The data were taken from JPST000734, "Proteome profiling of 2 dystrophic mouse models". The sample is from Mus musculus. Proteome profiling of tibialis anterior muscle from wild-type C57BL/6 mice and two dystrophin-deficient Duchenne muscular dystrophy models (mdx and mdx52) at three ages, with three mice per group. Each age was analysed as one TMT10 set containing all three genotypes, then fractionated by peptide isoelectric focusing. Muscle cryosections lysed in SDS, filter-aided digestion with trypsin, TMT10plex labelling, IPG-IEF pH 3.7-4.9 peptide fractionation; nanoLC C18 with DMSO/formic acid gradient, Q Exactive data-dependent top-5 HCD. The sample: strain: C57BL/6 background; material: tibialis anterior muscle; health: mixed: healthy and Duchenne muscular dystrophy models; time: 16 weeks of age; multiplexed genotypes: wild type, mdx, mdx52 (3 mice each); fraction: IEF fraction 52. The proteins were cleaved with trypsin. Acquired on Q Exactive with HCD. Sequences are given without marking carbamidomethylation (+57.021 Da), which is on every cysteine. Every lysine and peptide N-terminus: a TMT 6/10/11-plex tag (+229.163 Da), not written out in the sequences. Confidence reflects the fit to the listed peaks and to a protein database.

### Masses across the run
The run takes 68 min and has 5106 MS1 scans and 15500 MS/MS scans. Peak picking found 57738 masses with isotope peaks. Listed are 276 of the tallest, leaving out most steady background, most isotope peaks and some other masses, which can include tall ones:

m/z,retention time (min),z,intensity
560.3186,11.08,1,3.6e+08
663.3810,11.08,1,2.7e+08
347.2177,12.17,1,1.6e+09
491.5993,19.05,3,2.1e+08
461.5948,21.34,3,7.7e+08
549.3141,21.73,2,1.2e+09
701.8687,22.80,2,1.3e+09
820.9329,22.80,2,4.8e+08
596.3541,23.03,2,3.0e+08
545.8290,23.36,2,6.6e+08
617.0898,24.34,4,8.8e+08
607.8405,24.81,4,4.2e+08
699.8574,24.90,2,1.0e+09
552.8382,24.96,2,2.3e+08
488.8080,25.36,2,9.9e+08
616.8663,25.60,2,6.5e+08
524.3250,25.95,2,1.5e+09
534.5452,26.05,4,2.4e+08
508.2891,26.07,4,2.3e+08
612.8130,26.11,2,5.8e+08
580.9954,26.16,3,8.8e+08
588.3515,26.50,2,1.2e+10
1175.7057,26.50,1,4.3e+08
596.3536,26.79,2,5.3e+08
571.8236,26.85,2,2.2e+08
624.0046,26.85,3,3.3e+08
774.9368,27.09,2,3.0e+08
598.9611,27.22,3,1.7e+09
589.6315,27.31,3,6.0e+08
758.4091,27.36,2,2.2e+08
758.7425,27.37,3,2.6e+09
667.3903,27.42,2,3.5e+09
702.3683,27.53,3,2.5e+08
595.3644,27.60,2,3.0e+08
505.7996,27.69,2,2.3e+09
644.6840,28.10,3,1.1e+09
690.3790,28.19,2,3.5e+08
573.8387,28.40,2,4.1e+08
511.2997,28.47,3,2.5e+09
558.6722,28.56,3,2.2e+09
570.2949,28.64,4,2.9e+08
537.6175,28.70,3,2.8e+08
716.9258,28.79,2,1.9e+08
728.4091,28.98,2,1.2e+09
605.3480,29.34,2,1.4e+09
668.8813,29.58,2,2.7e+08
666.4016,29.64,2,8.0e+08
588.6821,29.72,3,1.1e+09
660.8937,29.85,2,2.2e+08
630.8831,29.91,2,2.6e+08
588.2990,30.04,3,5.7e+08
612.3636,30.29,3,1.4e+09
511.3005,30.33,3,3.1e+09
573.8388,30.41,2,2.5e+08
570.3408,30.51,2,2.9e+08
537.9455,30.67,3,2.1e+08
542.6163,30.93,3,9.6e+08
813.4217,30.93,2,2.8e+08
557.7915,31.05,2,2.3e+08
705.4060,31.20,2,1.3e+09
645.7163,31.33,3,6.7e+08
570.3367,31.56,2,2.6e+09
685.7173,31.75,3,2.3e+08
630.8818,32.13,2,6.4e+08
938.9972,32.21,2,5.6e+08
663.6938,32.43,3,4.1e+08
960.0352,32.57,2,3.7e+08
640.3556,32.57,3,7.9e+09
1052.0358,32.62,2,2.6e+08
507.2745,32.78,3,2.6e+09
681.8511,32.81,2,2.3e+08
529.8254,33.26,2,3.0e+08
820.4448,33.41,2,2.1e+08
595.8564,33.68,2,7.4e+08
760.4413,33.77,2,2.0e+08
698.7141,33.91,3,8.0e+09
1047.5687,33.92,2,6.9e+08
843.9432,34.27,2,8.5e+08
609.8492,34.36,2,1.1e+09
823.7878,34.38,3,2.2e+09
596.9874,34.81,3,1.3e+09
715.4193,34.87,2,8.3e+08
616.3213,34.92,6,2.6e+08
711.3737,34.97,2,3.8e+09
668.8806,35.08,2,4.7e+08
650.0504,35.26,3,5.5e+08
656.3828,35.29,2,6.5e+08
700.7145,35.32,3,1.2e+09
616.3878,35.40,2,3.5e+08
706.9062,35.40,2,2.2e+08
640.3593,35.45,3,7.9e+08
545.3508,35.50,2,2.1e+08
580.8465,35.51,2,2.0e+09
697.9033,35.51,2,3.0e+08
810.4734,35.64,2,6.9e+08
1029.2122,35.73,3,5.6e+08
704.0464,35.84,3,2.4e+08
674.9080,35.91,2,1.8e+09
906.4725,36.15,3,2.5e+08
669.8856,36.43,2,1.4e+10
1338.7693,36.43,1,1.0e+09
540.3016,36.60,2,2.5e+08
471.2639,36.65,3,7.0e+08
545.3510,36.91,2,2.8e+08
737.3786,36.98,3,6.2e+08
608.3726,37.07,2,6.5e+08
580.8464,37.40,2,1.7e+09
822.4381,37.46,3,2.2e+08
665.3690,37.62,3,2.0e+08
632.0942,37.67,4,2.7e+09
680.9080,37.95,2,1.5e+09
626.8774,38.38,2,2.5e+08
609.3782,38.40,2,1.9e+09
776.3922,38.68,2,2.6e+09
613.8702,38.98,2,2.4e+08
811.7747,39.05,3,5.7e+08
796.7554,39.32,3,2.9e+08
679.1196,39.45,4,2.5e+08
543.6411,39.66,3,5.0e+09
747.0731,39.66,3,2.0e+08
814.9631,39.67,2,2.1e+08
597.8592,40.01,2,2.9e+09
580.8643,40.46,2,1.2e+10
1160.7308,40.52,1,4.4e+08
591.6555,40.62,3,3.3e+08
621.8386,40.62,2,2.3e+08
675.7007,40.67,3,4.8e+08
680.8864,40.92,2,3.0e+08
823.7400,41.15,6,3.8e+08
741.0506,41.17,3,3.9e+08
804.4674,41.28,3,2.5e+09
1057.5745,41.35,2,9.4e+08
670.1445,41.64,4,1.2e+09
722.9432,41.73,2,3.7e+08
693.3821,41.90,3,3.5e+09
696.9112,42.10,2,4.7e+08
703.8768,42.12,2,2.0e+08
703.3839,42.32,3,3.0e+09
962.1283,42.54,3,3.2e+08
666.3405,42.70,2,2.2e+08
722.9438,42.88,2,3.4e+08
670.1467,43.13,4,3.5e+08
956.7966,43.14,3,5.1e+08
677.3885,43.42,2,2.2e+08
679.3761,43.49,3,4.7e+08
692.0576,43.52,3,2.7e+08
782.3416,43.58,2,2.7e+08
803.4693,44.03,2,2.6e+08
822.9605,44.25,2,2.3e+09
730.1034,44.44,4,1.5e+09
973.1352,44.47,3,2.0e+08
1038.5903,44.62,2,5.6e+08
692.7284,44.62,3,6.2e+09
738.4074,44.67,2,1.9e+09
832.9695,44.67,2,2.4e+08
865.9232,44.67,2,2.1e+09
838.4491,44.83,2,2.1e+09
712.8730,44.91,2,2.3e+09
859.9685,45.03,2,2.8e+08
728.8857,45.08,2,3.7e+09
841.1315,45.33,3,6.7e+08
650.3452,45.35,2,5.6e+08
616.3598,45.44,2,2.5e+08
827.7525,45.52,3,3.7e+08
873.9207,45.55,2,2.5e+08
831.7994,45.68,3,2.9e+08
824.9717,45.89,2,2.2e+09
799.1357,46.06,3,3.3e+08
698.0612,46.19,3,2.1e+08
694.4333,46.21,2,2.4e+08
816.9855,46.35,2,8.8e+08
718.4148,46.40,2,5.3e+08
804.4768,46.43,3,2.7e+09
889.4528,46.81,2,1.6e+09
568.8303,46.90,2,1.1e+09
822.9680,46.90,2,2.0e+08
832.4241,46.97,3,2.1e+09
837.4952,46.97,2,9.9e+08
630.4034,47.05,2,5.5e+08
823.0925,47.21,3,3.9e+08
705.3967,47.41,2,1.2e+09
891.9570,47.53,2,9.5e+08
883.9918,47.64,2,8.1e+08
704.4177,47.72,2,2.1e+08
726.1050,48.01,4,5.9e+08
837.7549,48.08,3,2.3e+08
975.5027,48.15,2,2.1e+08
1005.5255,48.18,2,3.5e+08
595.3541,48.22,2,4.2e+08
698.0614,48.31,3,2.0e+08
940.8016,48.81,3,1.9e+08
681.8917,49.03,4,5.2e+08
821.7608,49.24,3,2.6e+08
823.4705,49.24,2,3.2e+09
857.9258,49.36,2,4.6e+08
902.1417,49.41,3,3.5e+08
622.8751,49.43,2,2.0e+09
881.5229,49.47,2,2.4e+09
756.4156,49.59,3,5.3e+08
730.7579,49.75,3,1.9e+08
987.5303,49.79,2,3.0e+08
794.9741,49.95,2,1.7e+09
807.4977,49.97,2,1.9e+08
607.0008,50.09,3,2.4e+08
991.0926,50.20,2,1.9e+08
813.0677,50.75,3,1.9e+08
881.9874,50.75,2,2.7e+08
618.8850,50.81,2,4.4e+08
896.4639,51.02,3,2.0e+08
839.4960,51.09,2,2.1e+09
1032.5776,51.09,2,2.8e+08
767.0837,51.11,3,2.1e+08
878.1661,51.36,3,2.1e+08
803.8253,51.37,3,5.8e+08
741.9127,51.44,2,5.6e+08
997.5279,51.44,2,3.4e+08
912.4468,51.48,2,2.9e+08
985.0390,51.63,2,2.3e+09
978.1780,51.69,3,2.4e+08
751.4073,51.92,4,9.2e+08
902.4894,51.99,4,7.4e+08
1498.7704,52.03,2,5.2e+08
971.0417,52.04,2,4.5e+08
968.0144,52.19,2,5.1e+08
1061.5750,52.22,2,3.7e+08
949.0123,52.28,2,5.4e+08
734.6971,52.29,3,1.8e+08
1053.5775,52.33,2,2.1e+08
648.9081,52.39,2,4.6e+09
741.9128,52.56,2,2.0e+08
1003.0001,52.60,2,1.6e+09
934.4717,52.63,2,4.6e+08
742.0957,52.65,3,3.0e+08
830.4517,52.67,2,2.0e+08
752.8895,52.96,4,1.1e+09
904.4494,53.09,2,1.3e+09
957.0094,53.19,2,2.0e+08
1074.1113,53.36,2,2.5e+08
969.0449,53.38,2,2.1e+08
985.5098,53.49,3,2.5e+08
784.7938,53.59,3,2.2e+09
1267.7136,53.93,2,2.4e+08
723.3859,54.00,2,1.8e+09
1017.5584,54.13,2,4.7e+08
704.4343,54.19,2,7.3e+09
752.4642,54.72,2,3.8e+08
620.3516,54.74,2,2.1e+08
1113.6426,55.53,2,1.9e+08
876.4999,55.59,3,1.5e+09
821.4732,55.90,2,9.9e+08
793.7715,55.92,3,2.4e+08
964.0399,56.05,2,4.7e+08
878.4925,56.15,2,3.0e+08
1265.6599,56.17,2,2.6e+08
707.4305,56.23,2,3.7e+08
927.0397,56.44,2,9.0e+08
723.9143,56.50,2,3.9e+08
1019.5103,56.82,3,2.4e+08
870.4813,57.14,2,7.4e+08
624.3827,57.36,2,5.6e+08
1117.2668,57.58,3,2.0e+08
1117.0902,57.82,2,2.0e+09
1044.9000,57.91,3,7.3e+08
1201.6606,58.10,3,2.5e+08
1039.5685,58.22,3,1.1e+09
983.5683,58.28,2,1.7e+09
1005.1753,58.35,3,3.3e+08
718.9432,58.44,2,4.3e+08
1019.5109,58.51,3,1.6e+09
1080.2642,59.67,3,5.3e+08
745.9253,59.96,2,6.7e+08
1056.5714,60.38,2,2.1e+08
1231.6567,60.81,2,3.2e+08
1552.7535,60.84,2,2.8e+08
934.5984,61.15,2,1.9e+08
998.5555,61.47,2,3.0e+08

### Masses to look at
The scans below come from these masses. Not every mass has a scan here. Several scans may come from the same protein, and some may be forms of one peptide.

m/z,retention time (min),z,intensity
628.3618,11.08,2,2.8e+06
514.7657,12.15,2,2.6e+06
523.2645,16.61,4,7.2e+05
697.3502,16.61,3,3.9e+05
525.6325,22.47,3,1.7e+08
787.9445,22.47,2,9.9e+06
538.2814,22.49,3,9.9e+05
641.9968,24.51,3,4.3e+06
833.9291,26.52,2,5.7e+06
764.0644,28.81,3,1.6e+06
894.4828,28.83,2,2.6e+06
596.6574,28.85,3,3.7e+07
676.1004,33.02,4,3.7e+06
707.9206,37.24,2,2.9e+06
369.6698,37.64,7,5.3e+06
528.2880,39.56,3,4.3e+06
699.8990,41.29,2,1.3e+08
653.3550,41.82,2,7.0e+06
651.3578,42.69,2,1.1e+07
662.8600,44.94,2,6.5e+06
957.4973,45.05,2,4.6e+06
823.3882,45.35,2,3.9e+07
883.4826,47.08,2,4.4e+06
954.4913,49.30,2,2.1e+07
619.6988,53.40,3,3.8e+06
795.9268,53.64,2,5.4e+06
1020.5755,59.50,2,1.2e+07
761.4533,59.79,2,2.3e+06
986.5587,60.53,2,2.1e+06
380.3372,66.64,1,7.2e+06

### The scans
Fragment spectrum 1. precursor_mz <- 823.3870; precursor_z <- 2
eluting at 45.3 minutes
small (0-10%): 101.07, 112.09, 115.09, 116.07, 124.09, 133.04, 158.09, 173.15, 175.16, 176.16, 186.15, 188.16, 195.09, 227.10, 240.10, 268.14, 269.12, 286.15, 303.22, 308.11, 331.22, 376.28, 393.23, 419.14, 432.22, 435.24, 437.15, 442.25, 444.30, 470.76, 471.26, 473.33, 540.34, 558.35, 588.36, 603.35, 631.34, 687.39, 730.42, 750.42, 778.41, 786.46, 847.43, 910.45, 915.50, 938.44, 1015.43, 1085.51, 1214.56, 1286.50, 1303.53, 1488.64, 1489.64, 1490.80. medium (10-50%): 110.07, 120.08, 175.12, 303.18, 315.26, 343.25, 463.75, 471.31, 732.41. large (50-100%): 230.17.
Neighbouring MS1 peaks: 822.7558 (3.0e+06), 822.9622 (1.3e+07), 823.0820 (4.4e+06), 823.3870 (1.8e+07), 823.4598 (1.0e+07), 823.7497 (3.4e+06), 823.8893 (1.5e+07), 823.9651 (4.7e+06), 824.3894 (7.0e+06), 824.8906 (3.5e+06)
Putative peptide: IQCFCFEEQR [near certain]
Assigned peaks:
| m/z | ion |
|---|---|
| 101.07 | imm(Q) |
| 112.09 | imm(R-NH3) |
| 120.08 | imm(F) |
| 133.04 | imm(C(cam)) |
| 158.09 | y1-NH3 |
| 175.12 | y1 |
| 230.17 | tag ion |
| 286.15 | y2-NH3 |
| 303.18 | y2 |
| 315.26 | a1 |
| 343.25 | b1 |
| 419.14 | int CFE-H2O |
| 432.22 | y3 |
| 437.15 | int CFE |
| 471.31 | b2 |
| 603.35 | a3 |
| 631.34 | b3 |
| 750.42 | a4 |
| 778.41 | b4 |
| 910.45 | a5 |
| 938.44 | b5 |
| 1015.43 | y7 |
| 1085.51 | b6 |
| 1214.56 | b7 |
| 1286.50 | y9-NH3 |
| 1303.53 | y9 |

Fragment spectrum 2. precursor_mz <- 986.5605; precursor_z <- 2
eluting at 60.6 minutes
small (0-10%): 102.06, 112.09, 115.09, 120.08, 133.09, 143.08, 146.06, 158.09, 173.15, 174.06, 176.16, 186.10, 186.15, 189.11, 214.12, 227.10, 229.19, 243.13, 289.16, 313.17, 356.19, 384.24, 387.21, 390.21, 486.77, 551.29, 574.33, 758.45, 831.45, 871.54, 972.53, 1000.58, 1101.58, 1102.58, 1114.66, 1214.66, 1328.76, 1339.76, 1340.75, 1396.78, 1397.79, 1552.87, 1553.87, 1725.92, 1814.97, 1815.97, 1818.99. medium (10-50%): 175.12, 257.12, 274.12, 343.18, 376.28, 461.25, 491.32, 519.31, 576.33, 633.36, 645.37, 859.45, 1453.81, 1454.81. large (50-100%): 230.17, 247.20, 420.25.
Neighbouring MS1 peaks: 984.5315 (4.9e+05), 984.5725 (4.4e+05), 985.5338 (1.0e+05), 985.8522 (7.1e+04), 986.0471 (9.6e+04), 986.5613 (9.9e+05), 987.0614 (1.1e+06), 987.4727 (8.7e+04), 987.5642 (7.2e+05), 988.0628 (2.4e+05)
Putative peptide: W[+3.9949]VGGPEIELIAIATGGR [very likely]
Assigned peaks:
| m/z | ion |
|---|---|
| 102.06 | imm(E) |
| 112.09 | imm(R-NH3) |
| 158.09 | y1-NH3 |
| 175.12 | y1 |
| 214.12 | int VGG |
| 227.10 | int PE |
| 230.17 | tag ion |
| 243.13 | int EI |
| 289.16 | y3 |
| 390.21 | y4 |
| 420.25 | b1 |
| 461.25 | y5 |
| 491.32 | a2 |
| 519.31 | b2 |
| 574.33 | y6 |
| 576.33 | b3 |
| 633.36 | b4 |
| 645.37 | y7 |
| 758.45 | y8 |
| 831.45 | a6 |
| 859.45 | b6 |
| 871.54 | y9 |
| 972.53 | b7 |
| 1000.58 | y10 |
| 1101.58 | b8 |
| 1102.58 | b8 13C |
| 1214.66 | b9 |
| 1339.76 | y13 |
| 1396.78 | y14 |
| 1397.79 | y14 13C |
| 1453.81 | y15 |
| 1454.81 | y15 13C |
| 1552.87 | y16 |

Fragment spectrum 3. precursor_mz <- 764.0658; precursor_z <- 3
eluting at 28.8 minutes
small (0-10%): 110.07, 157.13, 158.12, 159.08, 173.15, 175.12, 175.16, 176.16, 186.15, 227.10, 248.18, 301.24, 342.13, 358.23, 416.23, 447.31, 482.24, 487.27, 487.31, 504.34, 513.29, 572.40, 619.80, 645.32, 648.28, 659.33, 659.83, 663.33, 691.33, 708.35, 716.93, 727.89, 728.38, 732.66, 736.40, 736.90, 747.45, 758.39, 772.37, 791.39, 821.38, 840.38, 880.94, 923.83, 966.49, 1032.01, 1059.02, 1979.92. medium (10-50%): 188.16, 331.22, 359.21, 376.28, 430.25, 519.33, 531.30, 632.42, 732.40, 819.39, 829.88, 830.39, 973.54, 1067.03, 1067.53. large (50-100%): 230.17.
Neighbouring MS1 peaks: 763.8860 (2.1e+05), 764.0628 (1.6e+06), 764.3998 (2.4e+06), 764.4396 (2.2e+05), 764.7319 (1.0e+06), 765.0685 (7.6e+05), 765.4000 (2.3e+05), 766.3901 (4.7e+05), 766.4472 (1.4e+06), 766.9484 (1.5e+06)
Putative peptide: EATCQPSGTRPEDIE[+14.0157]K [very likely]
Assigned peaks:
| m/z | ion |
|---|---|
| 159.08 | int GT |
| 227.10 | int PE |
| 230.17 | tag ion |
| 331.22 | a1 |
| 342.13 | int PED |
| 359.21 | b1 |
| 376.28 | y1 |
| 430.25 | b2 |
| 487.27 | y6++ |
| 513.29 | b3-H2O |
| 519.33 | y2 |
| 531.30 | b3 |
| 632.42 | y3 |
| 659.33 | b10++ |
| 663.33 | a4 |
| 691.33 | b4 |
| 727.89 | y11-NH3++ |
| 736.40 | y11++ |
| 736.90 | y11++ 13C |
| 747.45 | y4 |
| 758.39 | prec-NH3+++ |
| 772.37 | b12++ |
| 791.39 | a5 |
| 819.39 | b5 |
| 829.88 | b13++ |
| 830.39 | b13++ 13C |
| 966.49 | y15++ |
| 973.54 | y6 |

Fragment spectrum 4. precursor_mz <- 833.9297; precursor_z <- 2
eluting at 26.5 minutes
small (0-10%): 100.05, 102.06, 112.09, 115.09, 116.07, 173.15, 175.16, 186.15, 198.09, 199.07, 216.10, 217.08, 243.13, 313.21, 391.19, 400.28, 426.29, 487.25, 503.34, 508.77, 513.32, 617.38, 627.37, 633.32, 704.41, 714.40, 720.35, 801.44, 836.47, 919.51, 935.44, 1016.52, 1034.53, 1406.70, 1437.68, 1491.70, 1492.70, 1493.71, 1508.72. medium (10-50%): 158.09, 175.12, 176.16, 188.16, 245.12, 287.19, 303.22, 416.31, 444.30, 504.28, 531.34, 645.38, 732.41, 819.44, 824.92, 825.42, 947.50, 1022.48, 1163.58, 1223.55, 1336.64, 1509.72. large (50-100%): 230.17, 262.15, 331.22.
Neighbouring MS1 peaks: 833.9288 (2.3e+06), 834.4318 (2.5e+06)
Putative peptide: TLSNSSQSELESR [near certain]
Assigned peaks:
| m/z | ion |
|---|---|
| 102.06 | imm(E) |
| 112.09 | imm(R-NH3) |
| 158.09 | y1-NH3 |
| 175.12 | y1 |
| 198.09 | int SQ-H2O |
| 199.07 | int SE-H2O |
| 216.10 | int SQ |
| 217.08 | int SE |
| 230.17 | tag ion |
| 243.13 | int EL |
| 245.12 | y2-NH3 |
| 262.15 | y2 |
| 303.22 | a1 |
| 331.22 | b1 |
| 391.19 | y3 |
| 416.31 | a2 |
| 426.29 | b2-H2O |
| 444.30 | b2 |
| 487.25 | y4-NH3 |
| 503.34 | a3 |
| 504.28 | y4 |
| 513.32 | b3-H2O |
| 531.34 | b3 |
| 617.38 | a4 |
| 627.37 | b4-H2O |
| 633.32 | y5 |
| 645.38 | b4 |
| 704.41 | a5 |
| 714.40 | b5-H2O |
| 720.35 | y6 |
| 732.41 | b5 |
| 801.44 | b6-H2O |
| 819.44 | b6 |
| 824.92 | prec-H2O++ |
| 825.42 | prec-NH3++ |
| 919.51 | a7 |
| 935.44 | y8 |
| 947.50 | b7 |
| 1016.52 | b8-H2O |
| 1022.48 | y9 |
| 1034.53 | b8 |
| 1163.58 | b9 |
| 1223.55 | y11 |
| 1336.64 | y12 |

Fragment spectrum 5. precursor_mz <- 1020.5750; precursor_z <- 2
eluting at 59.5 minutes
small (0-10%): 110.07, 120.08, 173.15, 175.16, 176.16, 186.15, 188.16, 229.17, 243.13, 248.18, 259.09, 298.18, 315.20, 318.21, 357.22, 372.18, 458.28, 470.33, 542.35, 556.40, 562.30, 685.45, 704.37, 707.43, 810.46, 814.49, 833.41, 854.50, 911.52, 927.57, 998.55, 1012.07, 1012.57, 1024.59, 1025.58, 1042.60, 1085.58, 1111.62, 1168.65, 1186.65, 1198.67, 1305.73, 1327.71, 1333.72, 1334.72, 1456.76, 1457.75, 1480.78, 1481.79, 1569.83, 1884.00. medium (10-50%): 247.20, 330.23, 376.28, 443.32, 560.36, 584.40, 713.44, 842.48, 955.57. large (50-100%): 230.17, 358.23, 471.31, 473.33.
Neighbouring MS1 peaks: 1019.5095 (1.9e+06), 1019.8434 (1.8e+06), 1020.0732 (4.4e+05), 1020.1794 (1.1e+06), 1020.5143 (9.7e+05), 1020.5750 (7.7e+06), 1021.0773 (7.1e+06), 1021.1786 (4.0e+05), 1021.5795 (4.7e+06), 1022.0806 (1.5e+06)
Putative peptide: QIIEQ[+0.9840]LSSGFFSPK [near certain]
Assigned peaks:
| m/z | ion |
|---|---|
| 120.08 | imm(F) |
| 230.17 | tag ion |
| 243.13 | int IE |
| 259.09 | int EQ[+0.9840] |
| 330.23 | a1 |
| 358.23 | b1 |
| 372.18 | int IEQ[+0.9840] |
| 376.28 | y1 |
| 443.32 | a2 |
| 471.31 | b2 |
| 473.33 | y2 |
| 542.35 | y3-H2O |
| 556.40 | a3 |
| 560.36 | y3 |
| 584.40 | b3 |
| 685.45 | a4 |
| 707.43 | y4 |
| 713.44 | b4 |
| 814.49 | a5 |
| 842.48 | b5 |
| 854.50 | y5 |
| 911.52 | y6 |
| 927.57 | a6 |
| 955.57 | b6 |
| 998.55 | y7 |
| 1024.59 | b7-H2O |
| 1025.58 | b7-NH3 |
| 1042.60 | b7 |
| 1085.58 | y8 |
| 1111.62 | b8-H2O |
| 1168.65 | b9-H2O |
| 1186.65 | b9 |
| 1198.67 | y9 |
| 1305.73 | a10 |
| 1327.71 | y10 |
| 1333.72 | b10 |
| 1334.72 | b10 13C |
| 1456.76 | y11 |
| 1457.75 | y11 13C |
| 1480.78 | b11 |
| 1481.79 | b11 13C |
| 1569.83 | y12 |

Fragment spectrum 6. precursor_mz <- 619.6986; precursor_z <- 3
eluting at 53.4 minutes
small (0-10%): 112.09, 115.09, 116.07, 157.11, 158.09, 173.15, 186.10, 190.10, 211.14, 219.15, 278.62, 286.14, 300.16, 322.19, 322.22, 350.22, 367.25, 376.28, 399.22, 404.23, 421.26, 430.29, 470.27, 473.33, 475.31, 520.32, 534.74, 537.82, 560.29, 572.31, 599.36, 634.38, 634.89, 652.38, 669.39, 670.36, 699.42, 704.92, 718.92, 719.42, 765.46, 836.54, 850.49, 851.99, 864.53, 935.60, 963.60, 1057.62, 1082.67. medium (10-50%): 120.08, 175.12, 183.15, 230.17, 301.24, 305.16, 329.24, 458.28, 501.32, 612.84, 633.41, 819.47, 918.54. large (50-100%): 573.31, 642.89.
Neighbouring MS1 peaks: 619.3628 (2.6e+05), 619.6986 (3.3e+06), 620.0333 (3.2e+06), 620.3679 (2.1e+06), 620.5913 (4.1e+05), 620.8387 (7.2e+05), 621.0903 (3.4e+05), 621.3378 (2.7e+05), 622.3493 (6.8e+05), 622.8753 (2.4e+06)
Putative peptide: VEDPIRVGEIVVFR [near certain]
Assigned peaks:
| m/z | ion |
|---|---|
| 112.09 | imm(R-NH3) |
| 120.08 | imm(F) |
| 157.11 | y1-H2O |
| 158.09 | y1-NH3 |
| 175.12 | y1 |
| 183.15 | int PI-CO |
| 211.14 | int PI |
| 230.17 | tag ion |
| 286.14 | int VGE |
| 300.16 | int GEI |
| 301.24 | a1 |
| 305.16 | y2-NH3 |
| 322.19 | y2 |
| 329.24 | b1 |
| 367.25 | int PIR |
| 399.22 | int VGEI |
| 404.23 | y3-NH3 |
| 421.26 | y3 |
| 430.29 | a2 |
| 458.28 | b2 |
| 470.27 | b6++ |
| 520.32 | y4 |
| 537.82 | y9++ |
| 573.31 | b3 |
| 612.84 | b9++ |
| 633.41 | y5 |
| 634.38 | y11-NH3++ |
| 634.89 | y11-NH3++ 13C |
| 642.89 | y11++ |
| 652.38 | int PIRVGE |
| 669.39 | b10++ |
| 670.36 | b4 |
| 718.92 | b11++ |
| 719.42 | b11++ 13C |
| 819.47 | y7 |
| 918.54 | y8 |
| 1057.62 | y9-NH3 |

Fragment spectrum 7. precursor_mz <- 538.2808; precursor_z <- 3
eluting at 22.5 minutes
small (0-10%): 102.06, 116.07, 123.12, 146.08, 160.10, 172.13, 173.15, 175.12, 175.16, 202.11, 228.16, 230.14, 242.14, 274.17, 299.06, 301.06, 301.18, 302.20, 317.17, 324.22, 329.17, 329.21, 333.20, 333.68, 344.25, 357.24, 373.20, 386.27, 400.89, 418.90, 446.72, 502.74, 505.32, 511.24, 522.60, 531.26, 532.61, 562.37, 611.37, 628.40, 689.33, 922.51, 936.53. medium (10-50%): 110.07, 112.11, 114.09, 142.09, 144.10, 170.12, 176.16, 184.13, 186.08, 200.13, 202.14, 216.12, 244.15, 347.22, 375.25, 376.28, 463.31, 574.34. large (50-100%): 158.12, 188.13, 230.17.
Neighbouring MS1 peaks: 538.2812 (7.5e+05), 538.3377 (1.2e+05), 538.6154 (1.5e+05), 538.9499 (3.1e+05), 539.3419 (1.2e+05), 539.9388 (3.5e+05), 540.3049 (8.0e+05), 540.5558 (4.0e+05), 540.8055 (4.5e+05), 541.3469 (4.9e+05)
Putative peptide: RLEEPEESK with a calcium ion in place of two protons (+37.947 Da) (unlocalised) [toss-up]
Assigned peaks:
| m/z | ion |
|---|---|
| 102.06 | imm(E) |
| 230.17 | tag ion |
| 376.28 | y1 |
| 386.27 | b1 |
| 463.31 | y2 |
| 502.74 | b6-NH3++ |
| 511.24 | b6++ |
| 574.34 | y3-H2O |
| 611.37 | b3-NH3 |
| 628.40 | b3 |

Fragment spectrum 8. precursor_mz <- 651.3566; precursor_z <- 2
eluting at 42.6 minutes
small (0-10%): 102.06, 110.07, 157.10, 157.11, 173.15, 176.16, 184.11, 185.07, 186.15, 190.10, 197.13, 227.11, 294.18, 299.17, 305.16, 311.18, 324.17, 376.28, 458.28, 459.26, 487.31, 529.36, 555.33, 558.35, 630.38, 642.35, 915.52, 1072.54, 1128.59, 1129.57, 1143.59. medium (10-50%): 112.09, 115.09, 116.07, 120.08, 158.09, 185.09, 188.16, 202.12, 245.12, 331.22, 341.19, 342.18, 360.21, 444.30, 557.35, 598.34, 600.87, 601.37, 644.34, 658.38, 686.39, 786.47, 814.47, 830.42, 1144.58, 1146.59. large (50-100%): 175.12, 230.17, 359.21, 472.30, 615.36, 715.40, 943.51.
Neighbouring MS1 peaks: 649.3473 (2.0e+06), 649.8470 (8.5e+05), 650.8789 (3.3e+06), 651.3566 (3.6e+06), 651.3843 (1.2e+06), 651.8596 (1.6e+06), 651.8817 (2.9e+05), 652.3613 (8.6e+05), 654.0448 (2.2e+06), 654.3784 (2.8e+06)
Putative peptide: EIWGVEPSR [near certain]
Assigned peaks:
| m/z | ion |
|---|---|
| 102.06 | imm(E) |
| 112.09 | imm(R-NH3) |
| 157.10 | int GV |
| 157.11 | y1-H2O |
| 158.09 | y1-NH3 |
| 175.12 | y1 |
| 185.09 | int PS |
| 230.17 | tag ion |
| 245.12 | y2-NH3 |
| 331.22 | a1 |
| 341.19 | y3-H2O |
| 342.18 | y3-NH3 |
| 359.21 | b1 |
| 444.30 | a2 |
| 472.30 | b2 |
| 630.38 | a3 |
| 642.35 | prec-H2O++ |
| 644.34 | y6 |
| 658.38 | b3 |
| 715.40 | b4 |
| 786.47 | a5 |
| 814.47 | b5 |
| 830.42 | y7 |
| 915.52 | a6 |
| 943.51 | b6 |

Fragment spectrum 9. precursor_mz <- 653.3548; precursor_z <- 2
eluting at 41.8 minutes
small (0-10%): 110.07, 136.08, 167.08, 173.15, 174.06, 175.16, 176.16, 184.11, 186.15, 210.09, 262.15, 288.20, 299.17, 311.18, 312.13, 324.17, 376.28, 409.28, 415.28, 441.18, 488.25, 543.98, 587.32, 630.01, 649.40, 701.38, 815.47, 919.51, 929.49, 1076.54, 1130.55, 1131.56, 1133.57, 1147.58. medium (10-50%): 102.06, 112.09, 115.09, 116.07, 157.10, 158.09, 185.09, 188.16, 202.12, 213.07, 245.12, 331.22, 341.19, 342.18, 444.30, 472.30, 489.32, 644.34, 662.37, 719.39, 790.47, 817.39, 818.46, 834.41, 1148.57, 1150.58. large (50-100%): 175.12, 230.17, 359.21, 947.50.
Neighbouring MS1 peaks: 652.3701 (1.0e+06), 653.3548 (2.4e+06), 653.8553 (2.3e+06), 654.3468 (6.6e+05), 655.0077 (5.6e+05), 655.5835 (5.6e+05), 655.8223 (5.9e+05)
Compared with scan 8, the neutral mass is about 4.00 Da heavier. Shared peaks include scan 8's b2, y1 and y6. Moved by the same mass: that scan's b3 to 662.37, b4 to 719.39, b5 to 818.46, b6 to 947.50, y7 to 834.41.
Putative peptide: EIW[+3.9949]GVEPSR [very likely]
Assigned peaks:
| m/z | ion |
|---|---|
| 102.06 | imm(E) |
| 112.09 | imm(R-NH3) |
| 157.10 | int GV |
| 158.09 | y1-NH3 |
| 167.08 | int PS-H2O |
| 175.12 | y1 |
| 185.09 | int PS |
| 230.17 | tag ion |
| 245.12 | y2-NH3 |
| 262.15 | y2 |
| 331.22 | a1 |
| 341.19 | y3-H2O |
| 342.18 | y3-NH3 |
| 444.30 | a2 |
| 472.30 | b2 |
| 488.25 | y4 |
| 587.32 | y5 |
| 644.34 | y6 |
| 662.37 | b3 |
| 701.38 | b4-H2O |
| 719.39 | b4 |
| 790.47 | a5 |
| 817.39 | y7-NH3 |
| 818.46 | b5 |
| 834.41 | y7 |
| 919.51 | a6 |
| 929.49 | b6-H2O |
| 947.50 | b6 |

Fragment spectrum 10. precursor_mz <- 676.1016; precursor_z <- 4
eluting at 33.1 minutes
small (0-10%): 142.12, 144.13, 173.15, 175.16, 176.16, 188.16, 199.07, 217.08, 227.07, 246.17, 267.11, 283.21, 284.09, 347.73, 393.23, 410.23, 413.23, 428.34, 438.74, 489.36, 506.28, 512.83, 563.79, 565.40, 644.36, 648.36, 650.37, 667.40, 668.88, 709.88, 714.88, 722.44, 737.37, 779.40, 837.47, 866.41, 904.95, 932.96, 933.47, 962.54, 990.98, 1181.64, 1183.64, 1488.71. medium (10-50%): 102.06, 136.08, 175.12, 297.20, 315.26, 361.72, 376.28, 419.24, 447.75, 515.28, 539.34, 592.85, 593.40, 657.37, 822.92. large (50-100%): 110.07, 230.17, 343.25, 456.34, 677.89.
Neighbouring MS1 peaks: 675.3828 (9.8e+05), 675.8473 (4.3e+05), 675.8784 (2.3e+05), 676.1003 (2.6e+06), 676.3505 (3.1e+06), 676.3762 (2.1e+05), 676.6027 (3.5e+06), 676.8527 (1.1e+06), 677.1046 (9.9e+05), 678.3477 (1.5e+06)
Putative peptide: IIHEDGYSEDECKQYK [near certain]
Assigned peaks:
| m/z | ion |
|---|---|
| 102.06 | imm(E) |
| 110.07 | imm(H) |
| 136.08 | imm(Y) |
| 199.07 | int SE-H2O |
| 217.08 | int SE |
| 230.17 | tag ion |
| 267.11 | int HE |
| 297.20 | b3++ |
| 315.26 | a1 |
| 343.25 | b1 |
| 361.72 | b4++ |
| 376.28 | y1 |
| 410.23 | b5-H2O++ |
| 419.24 | b5++ |
| 428.34 | a2 |
| 438.74 | b6-H2O++ |
| 447.75 | b6++ |
| 456.34 | b2 |
| 512.83 | y4++ |
| 539.34 | y2 |
| 563.79 | b8-H2O++ |
| 565.40 | a3 |
| 592.85 | y5++ |
| 593.40 | b3 |
| 648.36 | y6-H2O++ |
| 650.37 | y3-NH3 |
| 657.37 | y6++ |
| 667.40 | y3 |
| 714.88 | y7++ |
| 722.44 | b4 |
| 779.40 | y8++ |
| 822.92 | y9++ |
| 837.47 | b5 |
| 932.96 | y11++ |
| 933.47 | y11++ 13C |

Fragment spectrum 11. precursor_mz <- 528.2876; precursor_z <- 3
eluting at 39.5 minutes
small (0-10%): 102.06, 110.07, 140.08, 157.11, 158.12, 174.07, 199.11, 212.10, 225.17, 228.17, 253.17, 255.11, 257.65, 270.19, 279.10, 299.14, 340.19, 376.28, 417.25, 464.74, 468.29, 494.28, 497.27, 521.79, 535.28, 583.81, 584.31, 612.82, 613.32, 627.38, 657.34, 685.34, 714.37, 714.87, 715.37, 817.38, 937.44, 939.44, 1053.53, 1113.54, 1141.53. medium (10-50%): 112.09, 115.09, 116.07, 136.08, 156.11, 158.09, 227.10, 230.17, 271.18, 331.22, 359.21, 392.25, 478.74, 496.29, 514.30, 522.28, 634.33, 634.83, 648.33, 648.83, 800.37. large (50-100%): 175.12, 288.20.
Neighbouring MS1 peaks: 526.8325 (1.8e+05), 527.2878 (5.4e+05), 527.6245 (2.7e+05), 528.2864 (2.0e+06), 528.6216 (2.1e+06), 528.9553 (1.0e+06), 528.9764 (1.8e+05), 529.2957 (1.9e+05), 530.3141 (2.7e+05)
Putative peptide: EYYDRIPELR [near certain]
Assigned peaks:
| m/z | ion |
|---|---|
| 102.06 | imm(E) |
| 112.09 | imm(R-NH3) |
| 136.08 | imm(Y) |
| 157.11 | y1-H2O |
| 158.09 | y1-NH3 |
| 175.12 | y1 |
| 199.11 | int PE-CO |
| 227.10 | int PE |
| 230.17 | tag ion |
| 257.65 | y4++ |
| 270.19 | y2-H2O |
| 271.18 | y2-NH3 |
| 279.10 | int YD |
| 288.20 | y2 |
| 331.22 | a1 |
| 340.19 | int IPE |
| 359.21 | b1 |
| 392.25 | y6++ |
| 417.25 | y3 |
| 478.74 | b5++ |
| 494.28 | a2 |
| 496.29 | y4-H2O |
| 497.27 | y4-NH3 |
| 514.30 | y4 |
| 522.28 | b2 |
| 535.28 | b6++ |
| 583.81 | b7++ |
| 584.31 | b7++ 13C |
| 612.82 | y9++ |
| 627.38 | y5 |
| 648.33 | b8++ |
| 648.83 | b8++ 13C |
| 657.34 | a3 |
| 685.34 | b3 |
| 800.37 | b4 |
| 939.44 | b5-NH3 |

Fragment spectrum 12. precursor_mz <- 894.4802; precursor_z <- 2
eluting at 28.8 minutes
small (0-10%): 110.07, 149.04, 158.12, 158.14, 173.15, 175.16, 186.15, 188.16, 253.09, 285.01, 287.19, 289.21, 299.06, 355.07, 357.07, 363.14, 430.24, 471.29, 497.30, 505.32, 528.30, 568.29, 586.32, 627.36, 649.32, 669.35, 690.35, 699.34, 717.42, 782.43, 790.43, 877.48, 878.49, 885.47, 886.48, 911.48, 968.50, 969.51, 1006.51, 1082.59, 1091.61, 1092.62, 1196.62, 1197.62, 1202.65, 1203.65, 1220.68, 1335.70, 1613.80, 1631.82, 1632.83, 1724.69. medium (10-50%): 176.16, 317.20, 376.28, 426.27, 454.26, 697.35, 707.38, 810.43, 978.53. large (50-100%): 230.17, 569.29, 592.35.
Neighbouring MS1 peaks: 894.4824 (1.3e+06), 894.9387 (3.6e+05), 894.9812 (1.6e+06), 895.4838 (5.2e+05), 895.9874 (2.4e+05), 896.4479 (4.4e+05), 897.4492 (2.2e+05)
Putative peptide: SHDQLTGLDSEK [near certain]
Assigned peaks:
| m/z | ion |
|---|---|
| 110.07 | imm(H) |
| 230.17 | tag ion |
| 253.09 | int HD |
| 289.21 | a1 |
| 317.20 | b1 |
| 376.28 | y1 |
| 426.27 | a2 |
| 430.24 | y6-H2O++ |
| 454.26 | b2 |
| 505.32 | y2 |
| 569.29 | b3 |
| 592.35 | y3 |
| 669.35 | a4 |
| 690.35 | y4-NH3 |
| 697.35 | b4 |
| 707.38 | y4 |
| 782.43 | a5 |
| 810.43 | b5 |
| 877.48 | y6 |
| 885.47 | prec-H2O++ |
| 911.48 | b6 |
| 968.50 | b7 |
| 969.51 | b7 13C |
| 978.53 | y7 |
| 1091.61 | y8 |
| 1092.62 | y8 13C |
| 1196.62 | b9 |
| 1202.65 | y9-NH3 |

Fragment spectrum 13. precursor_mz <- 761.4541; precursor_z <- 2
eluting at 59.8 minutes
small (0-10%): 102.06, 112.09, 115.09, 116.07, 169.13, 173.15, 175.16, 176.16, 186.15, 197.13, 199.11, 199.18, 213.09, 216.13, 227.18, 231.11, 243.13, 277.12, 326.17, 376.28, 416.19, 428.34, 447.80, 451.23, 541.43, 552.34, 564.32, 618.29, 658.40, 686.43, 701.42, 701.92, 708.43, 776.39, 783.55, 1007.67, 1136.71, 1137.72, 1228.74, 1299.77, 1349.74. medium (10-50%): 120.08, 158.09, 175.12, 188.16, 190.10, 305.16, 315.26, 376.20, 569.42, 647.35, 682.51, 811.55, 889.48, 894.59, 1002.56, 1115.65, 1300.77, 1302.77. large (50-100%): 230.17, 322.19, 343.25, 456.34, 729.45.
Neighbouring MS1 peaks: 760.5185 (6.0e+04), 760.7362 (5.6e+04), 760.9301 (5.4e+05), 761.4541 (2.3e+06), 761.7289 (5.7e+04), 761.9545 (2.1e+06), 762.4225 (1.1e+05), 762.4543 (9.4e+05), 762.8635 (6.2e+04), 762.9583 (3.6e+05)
Putative peptide: LLLLEM[+15.9949]IEFR [near certain]
Assigned peaks:
| m/z | ion |
|---|---|
| 102.06 | imm(E) |
| 112.09 | imm(R-NH3) |
| 120.08 | imm(F) |
| 158.09 | y1-NH3 |
| 175.12 | y1 |
| 199.18 | int LL-CO |
| 227.18 | int LL |
| 230.17 | tag ion |
| 243.13 | int LE |
| 277.12 | int EF |
| 305.16 | y2-NH3 |
| 315.26 | a1 |
| 322.19 | y2 |
| 343.25 | b1 |
| 428.34 | a2 |
| 451.23 | y3 |
| 456.34 | b2 |
| 541.43 | a3 |
| 564.32 | y4 |
| 569.42 | b3 |
| 647.35 | y5-CH4SO |
| 682.51 | b4 |
| 729.45 | prec-CH4SO++ |
| 776.39 | y6-CH4SO |
| 783.55 | a5 |
| 811.55 | b5 |
| 889.48 | y7-CH4SO |
| 894.59 | b6-CH4SO |
| 1002.56 | y8-CH4SO |
| 1007.67 | b7-CH4SO |
| 1115.65 | y9-CH4SO |
| 1136.71 | b8-CH4SO |
| 1137.72 | b8-CH4SO 13C |

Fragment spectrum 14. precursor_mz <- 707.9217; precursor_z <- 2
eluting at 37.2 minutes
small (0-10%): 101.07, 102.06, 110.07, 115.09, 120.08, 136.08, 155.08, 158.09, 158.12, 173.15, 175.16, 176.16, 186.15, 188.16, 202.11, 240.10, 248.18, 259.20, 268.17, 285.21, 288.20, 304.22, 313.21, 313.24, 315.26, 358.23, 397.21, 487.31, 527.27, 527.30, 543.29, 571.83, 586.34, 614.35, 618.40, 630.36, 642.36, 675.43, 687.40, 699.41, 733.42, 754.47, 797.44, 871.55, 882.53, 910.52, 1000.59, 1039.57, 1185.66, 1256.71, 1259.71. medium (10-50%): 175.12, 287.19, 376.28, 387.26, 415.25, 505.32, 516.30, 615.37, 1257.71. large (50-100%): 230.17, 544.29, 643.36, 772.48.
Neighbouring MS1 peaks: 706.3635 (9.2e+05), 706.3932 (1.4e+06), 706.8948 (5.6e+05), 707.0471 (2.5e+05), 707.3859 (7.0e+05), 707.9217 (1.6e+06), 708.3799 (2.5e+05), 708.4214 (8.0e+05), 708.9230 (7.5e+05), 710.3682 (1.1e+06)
Putative peptide: GQEVPGLEK [near certain]
Assigned peaks:
| m/z | ion |
|---|---|
| 101.07 | imm(Q) |
| 102.06 | imm(E) |
| 155.08 | int PG |
| 230.17 | tag ion |
| 259.20 | a1 |
| 268.17 | int PGL |
| 287.19 | b1 |
| 376.28 | y1 |
| 387.26 | a2 |
| 397.21 | int PGLE |
| 415.25 | b2 |
| 487.31 | y2-H2O |
| 505.32 | y2 |
| 516.30 | a3 |
| 527.27 | b3-NH3 |
| 544.29 | b3 |
| 615.37 | a4 |
| 618.40 | y3 |
| 643.36 | b4 |
| 675.43 | y4 |
| 754.47 | y5-H2O |
| 772.48 | y5 |
| 797.44 | b6 |
| 871.55 | y6 |
| 882.53 | a7 |
| 910.52 | b7 |
| 1000.59 | y7 |
| 1039.57 | b8 |

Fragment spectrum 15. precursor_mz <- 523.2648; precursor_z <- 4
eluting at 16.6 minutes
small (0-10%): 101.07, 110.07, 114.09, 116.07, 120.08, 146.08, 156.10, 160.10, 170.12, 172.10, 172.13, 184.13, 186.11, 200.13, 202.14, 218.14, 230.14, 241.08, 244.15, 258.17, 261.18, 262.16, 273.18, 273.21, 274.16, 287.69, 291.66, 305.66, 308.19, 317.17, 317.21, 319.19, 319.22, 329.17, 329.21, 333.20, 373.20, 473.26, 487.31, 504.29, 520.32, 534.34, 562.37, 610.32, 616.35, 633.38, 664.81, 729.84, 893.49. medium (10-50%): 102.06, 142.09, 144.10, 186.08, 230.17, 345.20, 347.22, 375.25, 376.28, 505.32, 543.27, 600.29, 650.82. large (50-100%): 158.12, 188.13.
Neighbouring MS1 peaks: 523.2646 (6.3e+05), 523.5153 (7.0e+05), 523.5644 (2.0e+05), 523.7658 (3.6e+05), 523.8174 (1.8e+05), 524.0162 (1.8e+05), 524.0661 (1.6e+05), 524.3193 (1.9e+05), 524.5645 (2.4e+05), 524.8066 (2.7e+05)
Putative peptide: DQHFRGDNEEQEK [near certain]
Assigned peaks:
| m/z | ion |
|---|---|
| 101.07 | imm(Q) |
| 102.06 | imm(E) |
| 110.07 | imm(H) |
| 120.08 | imm(F) |
| 230.17 | tag ion |
| 244.15 | y2-H2O++ |
| 305.66 | b3++ |
| 308.19 | y3-H2O++ |
| 345.20 | b1 |
| 373.20 | y4-NH3++ |
| 376.28 | y1 |
| 473.26 | b2 |
| 487.31 | y2-H2O |
| 505.32 | y2 |
| 543.27 | b7++ |
| 600.29 | b8++ |
| 610.32 | b3 |
| 616.35 | y3-NH3 |
| 633.38 | y3 |
| 664.81 | b9++ |

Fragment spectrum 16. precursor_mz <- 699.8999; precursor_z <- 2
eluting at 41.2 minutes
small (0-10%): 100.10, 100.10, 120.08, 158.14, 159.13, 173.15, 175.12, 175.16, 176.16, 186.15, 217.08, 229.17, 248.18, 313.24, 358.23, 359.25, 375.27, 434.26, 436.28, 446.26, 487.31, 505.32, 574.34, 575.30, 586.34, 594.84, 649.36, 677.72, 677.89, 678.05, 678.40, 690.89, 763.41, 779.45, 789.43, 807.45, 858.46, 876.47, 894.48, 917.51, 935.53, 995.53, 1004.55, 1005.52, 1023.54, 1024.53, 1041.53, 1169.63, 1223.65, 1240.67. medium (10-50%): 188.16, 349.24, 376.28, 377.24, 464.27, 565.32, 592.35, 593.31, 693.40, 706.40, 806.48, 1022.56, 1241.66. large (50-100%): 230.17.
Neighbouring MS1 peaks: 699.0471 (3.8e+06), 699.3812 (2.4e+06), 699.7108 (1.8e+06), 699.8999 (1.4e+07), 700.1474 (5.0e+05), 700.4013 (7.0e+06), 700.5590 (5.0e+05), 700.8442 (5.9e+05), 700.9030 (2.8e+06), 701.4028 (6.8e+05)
Putative peptide: FSELTSEK [near certain]
Assigned peaks:
| m/z | ion |
|---|---|
| 120.08 | imm(F) |
| 217.08 | int SE |
| 230.17 | tag ion |
| 349.24 | a1 |
| 359.25 | y1-NH3 |
| 376.28 | y1 |
| 377.24 | b1 |
| 436.28 | a2 |
| 446.26 | b2-H2O |
| 464.27 | b2 |
| 487.31 | y2-H2O |
| 505.32 | y2 |
| 565.32 | a3 |
| 574.34 | y3-H2O |
| 575.30 | b3-H2O |
| 592.35 | y3 |
| 593.31 | b3 |
| 690.89 | prec-H2O++ |
| 693.40 | y4 |
| 706.40 | b4 |
| 779.45 | a5 |
| 789.43 | b5-H2O |
| 806.48 | y5 |
| 807.45 | b5 |
| 876.47 | b6-H2O |
| 894.48 | b6 |
| 917.51 | y6-H2O |
| 935.53 | y6 |
| 1004.55 | y7-H2O |
| 1005.52 | b7-H2O |
| 1022.56 | y7 |

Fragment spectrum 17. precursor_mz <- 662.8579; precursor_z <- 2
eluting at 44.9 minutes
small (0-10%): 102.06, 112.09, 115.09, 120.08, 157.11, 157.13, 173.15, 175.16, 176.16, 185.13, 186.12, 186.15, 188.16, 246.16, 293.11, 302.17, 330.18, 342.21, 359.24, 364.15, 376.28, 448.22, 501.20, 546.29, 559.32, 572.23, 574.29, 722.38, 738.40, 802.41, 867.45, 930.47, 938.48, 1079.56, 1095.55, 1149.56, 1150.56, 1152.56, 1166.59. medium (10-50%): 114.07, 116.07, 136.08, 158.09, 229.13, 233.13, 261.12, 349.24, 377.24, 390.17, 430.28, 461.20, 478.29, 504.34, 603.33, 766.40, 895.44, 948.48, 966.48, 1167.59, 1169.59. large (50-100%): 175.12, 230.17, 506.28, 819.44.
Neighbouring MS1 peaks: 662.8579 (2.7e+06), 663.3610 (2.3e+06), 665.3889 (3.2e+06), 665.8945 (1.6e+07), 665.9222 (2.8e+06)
Putative peptide: FEPYEAIAR [near certain]
Assigned peaks:
| m/z | ion |
|---|---|
| 102.06 | imm(E) |
| 112.09 | imm(R-NH3) |
| 120.08 | imm(F) |
| 136.08 | imm(Y) |
| 157.11 | y1-H2O |
| 157.13 | int AI-CO |
| 158.09 | y1-NH3 |
| 175.12 | y1 |
| 185.13 | int AI |
| 229.13 | y2-NH3 |
| 230.17 | tag ion |
| 233.13 | int PY-CO |
| 246.16 | y2 |
| 261.12 | int PY |
| 293.11 | int YE |
| 342.21 | y3-NH3 |
| 349.24 | a1 |
| 359.24 | y3 |
| 364.15 | int YEA |
| 377.24 | b1 |
| 390.17 | int EPY |
| 430.28 | y4 |
| 461.20 | int PYEA |
| 478.29 | a2 |
| 506.28 | b2 |
| 559.32 | y5 |
| 574.29 | int PYEAI |
| 603.33 | b3 |
| 722.38 | y6 |
| 738.40 | a4 |
| 766.40 | b4 |
| 802.41 | y7-NH3 |
| 819.44 | y7 |
| 867.45 | a5 |
| 895.44 | b5 |
| 930.47 | y8-H2O |
| 938.48 | a6 |
| 948.48 | y8 |
| 966.48 | b6 |
| 1079.56 | b7 |

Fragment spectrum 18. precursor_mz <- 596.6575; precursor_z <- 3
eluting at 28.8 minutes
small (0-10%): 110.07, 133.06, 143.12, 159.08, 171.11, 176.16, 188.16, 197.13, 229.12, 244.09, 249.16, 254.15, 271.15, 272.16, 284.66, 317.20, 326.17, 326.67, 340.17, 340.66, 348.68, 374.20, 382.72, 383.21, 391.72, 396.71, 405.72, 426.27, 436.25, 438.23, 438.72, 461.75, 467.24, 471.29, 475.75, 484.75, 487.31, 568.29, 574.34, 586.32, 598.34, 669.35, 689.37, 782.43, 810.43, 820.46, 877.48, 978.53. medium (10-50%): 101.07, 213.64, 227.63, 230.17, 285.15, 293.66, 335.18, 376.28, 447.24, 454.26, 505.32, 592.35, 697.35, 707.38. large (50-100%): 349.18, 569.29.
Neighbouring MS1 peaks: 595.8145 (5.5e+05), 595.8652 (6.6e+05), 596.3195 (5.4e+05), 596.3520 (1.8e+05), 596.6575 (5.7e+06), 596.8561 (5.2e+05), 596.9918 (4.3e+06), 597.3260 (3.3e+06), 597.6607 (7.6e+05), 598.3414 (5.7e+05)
Same neutral mass as scan 12, at another charge and at about the same time. The peaks in common include that scan's b4, b5, y1, y2, y3, y4, y6 and y7.
Putative peptide: SHDQLTGLDSEK [near certain]
Assigned peaks:
| m/z | ion |
|---|---|
| 101.07 | imm(Q) |
| 110.07 | imm(H) |
| 143.12 | int GL-CO |
| 159.08 | int TG |
| 171.11 | int GL |
| 227.63 | b2++ |
| 229.12 | int LD |
| 230.17 | tag ion |
| 244.09 | int DQ |
| 254.15 | int LTG-H2O |
| 272.16 | int LTG |
| 285.15 | b3++ |
| 317.20 | b1 |
| 340.17 | b4-H2O++ |
| 340.66 | b4-NH3++ |
| 349.18 | b4++ |
| 376.28 | y1 |
| 396.71 | b5-H2O++ |
| 405.72 | b5++ |
| 426.27 | a2 |
| 436.25 | b2-H2O |
| 447.24 | b6-H2O++ |
| 454.26 | b2 |
| 475.75 | b7-H2O++ |
| 484.75 | b7++ |
| 487.31 | y2-H2O |
| 505.32 | y2 |
| 569.29 | b3 |
| 574.34 | y3-H2O |
| 592.35 | y3 |
| 669.35 | a4 |
| 689.37 | y4-H2O |
| 697.35 | b4 |
| 707.38 | y4 |
| 782.43 | a5 |
| 810.43 | b5 |
| 820.46 | y5 |
| 877.48 | y6 |
| 978.53 | y7 |

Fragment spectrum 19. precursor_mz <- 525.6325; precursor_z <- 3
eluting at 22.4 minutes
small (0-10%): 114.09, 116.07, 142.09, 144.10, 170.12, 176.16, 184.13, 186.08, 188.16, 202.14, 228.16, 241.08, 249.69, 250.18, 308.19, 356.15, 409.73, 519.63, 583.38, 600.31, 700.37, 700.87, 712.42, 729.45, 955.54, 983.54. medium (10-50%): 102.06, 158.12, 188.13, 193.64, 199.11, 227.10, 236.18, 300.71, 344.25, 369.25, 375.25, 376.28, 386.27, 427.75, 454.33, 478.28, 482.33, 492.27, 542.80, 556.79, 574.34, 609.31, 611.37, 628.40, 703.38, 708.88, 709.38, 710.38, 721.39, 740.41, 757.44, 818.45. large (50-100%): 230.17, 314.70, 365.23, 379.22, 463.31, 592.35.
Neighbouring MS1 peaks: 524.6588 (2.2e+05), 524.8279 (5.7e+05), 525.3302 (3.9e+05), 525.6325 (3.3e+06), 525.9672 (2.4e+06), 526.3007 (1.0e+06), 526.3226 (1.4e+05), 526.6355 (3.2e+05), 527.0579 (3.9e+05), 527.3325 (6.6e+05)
Putative peptide: RLEEPEESK [near certain]
Assigned peaks:
| m/z | ion |
|---|---|
| 102.06 | imm(E) |
| 193.64 | b1++ |
| 199.11 | int EP-CO |
| 227.10 | int EP |
| 230.17 | tag ion |
| 250.18 | b2++ |
| 314.70 | b3++ |
| 356.15 | int EEP |
| 376.28 | y1 |
| 379.22 | b4++ |
| 386.27 | b1 |
| 409.73 | y5++ |
| 427.75 | b5++ |
| 463.31 | y2 |
| 482.33 | b2-NH3 |
| 492.27 | b6++ |
| 519.63 | prec-H2O+++ |
| 556.79 | b7++ |
| 574.34 | y3-H2O |
| 592.35 | y3 |
| 600.31 | b8++ |
| 611.37 | b3-NH3 |
| 628.40 | b3 |
| 703.38 | y4-H2O |
| 721.39 | y4 |
| 729.45 | a4 |
| 740.41 | b4-NH3 |
| 757.44 | b4 |
| 818.45 | y5 |
| 955.54 | a6 |
| 983.54 | b6 |

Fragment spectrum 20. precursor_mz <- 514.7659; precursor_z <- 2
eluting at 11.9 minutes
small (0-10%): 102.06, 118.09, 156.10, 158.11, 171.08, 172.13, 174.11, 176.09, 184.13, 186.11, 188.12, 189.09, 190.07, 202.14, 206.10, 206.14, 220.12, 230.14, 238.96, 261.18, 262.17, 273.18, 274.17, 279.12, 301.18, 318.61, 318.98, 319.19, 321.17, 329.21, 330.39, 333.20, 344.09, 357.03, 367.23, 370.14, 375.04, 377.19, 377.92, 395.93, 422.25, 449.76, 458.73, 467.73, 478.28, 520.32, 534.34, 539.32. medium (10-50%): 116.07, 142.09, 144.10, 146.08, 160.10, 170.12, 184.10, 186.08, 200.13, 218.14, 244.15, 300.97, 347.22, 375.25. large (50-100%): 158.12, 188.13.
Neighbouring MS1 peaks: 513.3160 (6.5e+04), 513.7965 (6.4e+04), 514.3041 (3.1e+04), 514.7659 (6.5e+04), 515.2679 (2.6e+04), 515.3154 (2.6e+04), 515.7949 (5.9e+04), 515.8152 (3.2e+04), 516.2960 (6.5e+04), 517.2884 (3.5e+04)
Putative peptide: unknown

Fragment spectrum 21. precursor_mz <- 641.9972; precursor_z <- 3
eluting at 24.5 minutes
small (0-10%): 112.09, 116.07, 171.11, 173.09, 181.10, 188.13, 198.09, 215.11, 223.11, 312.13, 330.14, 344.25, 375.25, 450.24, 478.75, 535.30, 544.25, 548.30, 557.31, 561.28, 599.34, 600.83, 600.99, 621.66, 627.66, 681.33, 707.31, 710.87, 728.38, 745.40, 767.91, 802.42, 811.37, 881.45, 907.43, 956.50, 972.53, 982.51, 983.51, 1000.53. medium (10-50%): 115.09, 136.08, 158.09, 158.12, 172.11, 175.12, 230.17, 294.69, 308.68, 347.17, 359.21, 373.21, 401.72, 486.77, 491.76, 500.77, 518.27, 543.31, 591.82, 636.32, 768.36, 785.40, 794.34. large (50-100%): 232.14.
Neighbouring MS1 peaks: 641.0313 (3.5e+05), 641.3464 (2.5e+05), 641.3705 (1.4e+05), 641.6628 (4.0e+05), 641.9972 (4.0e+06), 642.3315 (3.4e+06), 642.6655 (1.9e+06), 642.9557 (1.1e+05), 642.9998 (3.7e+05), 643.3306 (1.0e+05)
Putative peptide: RTEEGPTLSYGR[+0.9840]DGR [very likely]
Assigned peaks:
| m/z | ion |
|---|---|
| 112.09 | imm(R-NH3) |
| 136.08 | imm(Y) |
| 158.09 | y1-NH3 |
| 175.12 | y1 |
| 215.11 | y2-NH3 |
| 230.17 | tag ion |
| 232.14 | y2 |
| 308.68 | b3++ |
| 330.14 | y3-NH3 |
| 347.17 | y3 |
| 373.21 | b4++ |
| 401.72 | b5++ |
| 450.24 | b6++ |
| 491.76 | b7-H2O++ |
| 500.77 | b7++ |
| 544.25 | y5-NH3 |
| 548.30 | b8-H2O++ |
| 557.31 | b8++ |
| 561.28 | y5 |
| 591.82 | b9-H2O++ |
| 599.34 | b3-NH3 |
| 600.83 | b9++ |
| 636.32 | prec-NH3+++ |
| 707.31 | y6-NH3 |
| 710.87 | b11++ |
| 728.38 | b4-NH3 |
| 745.40 | b4 |
| 785.40 | b5-NH3 |
| 794.34 | y7-NH3 |
| 802.42 | b5 |
| 811.37 | y7 |
| 907.43 | y8-NH3 |
| 972.53 | a7 |
| 982.51 | b7-H2O |
| 983.51 | b7-NH3 |
| 1000.53 | b7 |

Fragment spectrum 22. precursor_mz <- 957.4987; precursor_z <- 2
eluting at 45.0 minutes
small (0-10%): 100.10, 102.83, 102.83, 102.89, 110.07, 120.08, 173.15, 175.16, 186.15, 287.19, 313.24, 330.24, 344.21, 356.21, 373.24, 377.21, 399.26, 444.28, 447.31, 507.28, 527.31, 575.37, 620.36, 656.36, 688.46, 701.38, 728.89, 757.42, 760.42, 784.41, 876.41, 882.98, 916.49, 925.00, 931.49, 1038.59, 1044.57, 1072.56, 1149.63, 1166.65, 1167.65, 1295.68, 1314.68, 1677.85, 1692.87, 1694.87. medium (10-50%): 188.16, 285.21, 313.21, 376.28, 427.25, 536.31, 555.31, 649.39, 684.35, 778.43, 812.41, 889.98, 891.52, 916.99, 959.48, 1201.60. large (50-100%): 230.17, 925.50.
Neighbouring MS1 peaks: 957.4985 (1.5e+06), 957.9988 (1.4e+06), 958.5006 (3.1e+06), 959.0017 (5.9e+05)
Putative peptide: M[+15.9949]NQEQFIELCK [near certain]
Assigned peaks:
| m/z | ion |
|---|---|
| 120.08 | imm(F) |
| 230.17 | tag ion |
| 376.28 | y1 |
| 377.21 | b1 |
| 427.25 | b2-CH4SO |
| 536.31 | y2 |
| 555.31 | b3-CH4SO |
| 649.39 | y3 |
| 684.35 | b4-CH4SO |
| 760.42 | y4-H2O |
| 778.43 | y4 |
| 812.41 | b5-CH4SO |
| 876.41 | b5 |
| 891.52 | y5 |
| 925.50 | prec-CH4SO++ |
| 959.48 | b6-CH4SO |
| 1038.59 | y6 |
| 1072.56 | b7-CH4SO |
| 1149.63 | y7-NH3 |
| 1166.65 | y7 |
| 1167.65 | y7 13C |
| 1201.60 | b8-CH4SO |
| 1295.68 | y8 |
| 1314.68 | b9-CH4SO |

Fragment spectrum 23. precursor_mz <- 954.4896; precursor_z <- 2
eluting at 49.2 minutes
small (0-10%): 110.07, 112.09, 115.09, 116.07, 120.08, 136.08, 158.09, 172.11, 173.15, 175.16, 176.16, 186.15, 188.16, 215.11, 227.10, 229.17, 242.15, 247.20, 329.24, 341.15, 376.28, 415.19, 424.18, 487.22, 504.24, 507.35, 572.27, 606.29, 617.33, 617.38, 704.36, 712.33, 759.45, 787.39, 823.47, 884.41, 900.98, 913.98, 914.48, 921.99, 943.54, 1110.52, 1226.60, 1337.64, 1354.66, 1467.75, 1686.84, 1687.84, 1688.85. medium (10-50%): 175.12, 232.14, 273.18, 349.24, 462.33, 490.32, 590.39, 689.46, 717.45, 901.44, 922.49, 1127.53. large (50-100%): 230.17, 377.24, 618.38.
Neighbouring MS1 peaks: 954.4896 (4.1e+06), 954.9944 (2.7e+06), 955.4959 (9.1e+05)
Putative peptide: FIQVPENM[+15.9949]SIE[+14.0157]EGR [toss-up]; else FIQVPENM[+15.9949]SIEE[+14.0157]GR [toss-up]
Assigned peaks (best match):
| m/z | ion |
|---|---|
| 112.09 | imm(R-NH3) |
| 120.08 | imm(F) |
| 158.09 | y1-NH3 |
| 175.12 | y1 |
| 215.11 | y2-NH3 |
| 227.10 | int PE |
| 230.17 | tag ion |
| 232.14 | y2 |
| 242.15 | int IQ |
| 341.15 | int PEN |
| 349.24 | a1 |
| 377.24 | b1 |
| 462.33 | a2 |
| 487.22 | y4-NH3 |
| 490.32 | b2 |
| 504.24 | y4 |
| 590.39 | a3 |
| 617.33 | y5 |
| 618.38 | b3 |
| 689.46 | a4 |
| 704.36 | y6 |
| 717.45 | b4 |
| 787.39 | y7-CH4SO |
| 901.44 | y8-CH4SO |
| 922.49 | prec-CH4SO++ |
| 943.54 | b6 |
| 1127.53 | y10-CH4SO |
| 1226.60 | y11-CH4SO |
| 1354.66 | y12-CH4SO |
| 1467.75 | y13-CH4SO |

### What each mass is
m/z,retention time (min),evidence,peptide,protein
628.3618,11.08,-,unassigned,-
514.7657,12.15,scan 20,unassigned,-
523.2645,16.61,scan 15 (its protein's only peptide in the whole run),DQHFRGDNEEQEK,Ncbp2 (rests on one peptide)
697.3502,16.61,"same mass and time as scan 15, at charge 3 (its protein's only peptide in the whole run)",DQHFRGDNEEQEK,Ncbp2 (rests on one peptide)
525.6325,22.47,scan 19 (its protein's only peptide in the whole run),RLEEPEESK,Eif3j1 (or a close relative) (rests on one peptide)
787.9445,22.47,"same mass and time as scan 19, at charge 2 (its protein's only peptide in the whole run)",RLEEPEESK,Eif3j1 (or a close relative) (rests on one peptide)
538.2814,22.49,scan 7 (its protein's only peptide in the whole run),"RLEEPEESK and a calcium ion in place of two protons (+37.947 Da), position not fixed by the fragments (only a guess)","Eif3j1 (or a close relative), if the peptide is right (rests on one peptide)"
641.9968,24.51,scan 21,RTEEGPTLSYGR[+0.9840]DGR,Matr3
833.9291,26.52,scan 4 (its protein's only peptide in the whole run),TLSNSSQSELESR,Golga5 (rests on one peptide)
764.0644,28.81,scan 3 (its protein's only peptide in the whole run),EATCQPSGTRPEDIE[+14.0157]K,Mapt (rests on one peptide)
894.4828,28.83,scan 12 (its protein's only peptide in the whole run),SHDQLTGLDSEK,Kif1c (rests on one peptide)
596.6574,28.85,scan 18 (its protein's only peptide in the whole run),SHDQLTGLDSEK,Kif1c (rests on one peptide)
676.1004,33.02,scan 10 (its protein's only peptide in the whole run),IIHEDGYSEDECKQYK,Gnai3 (rests on one peptide)
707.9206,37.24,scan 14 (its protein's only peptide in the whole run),GQEVPGLEK,Pex39 (rests on one peptide)
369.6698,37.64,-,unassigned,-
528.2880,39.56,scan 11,EYYDRIPELR,Pygm
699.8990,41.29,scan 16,FSELTSEK,Cct5
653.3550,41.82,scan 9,EIW[+3.9949]GVEPSR,Pygm
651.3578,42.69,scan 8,EIWGVEPSR,Pygm
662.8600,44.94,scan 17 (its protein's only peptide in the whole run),FEPYEAIAR,Vwa7 (rests on one peptide)
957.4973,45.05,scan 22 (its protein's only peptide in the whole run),M[+15.9949]NQEQFIELCK,Tbc1d9b (rests on one peptide)
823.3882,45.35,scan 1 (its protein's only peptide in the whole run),IQCFCFEEQR,Cox11 (rests on one peptide)
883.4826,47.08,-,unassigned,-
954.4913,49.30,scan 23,FIQVPENM[+15.9949]SIE[+14.0157]EGR (site uncertain),Myot
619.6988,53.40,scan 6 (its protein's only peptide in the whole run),VEDPIRVGEIVVFR,Sec11a (rests on one peptide)
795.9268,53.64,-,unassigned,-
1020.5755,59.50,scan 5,QIIEQ[+0.9840]LSSGFFSPK,Pygm
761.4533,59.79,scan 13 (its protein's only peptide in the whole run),LLLLEM[+15.9949]IEFR,Mif4gd (rests on one peptide)
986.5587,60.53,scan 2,W[+3.9949]VGGPEIELIAIATGGR,Cct5
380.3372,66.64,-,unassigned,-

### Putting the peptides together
- Scans 2 and 16: 2 peptides of T-complex protein 1 subunit epsilon (Cct5, P80316). These scans cover residues 324-340 and 345-352 of its 541 residues.
- Scans 5, 8, 9 and 11: 3 peptides of Glycogen phosphorylase, muscle form (Pygm, Q9WUB3). These scans cover residues 731-754 and 824-832 of its 842 residues.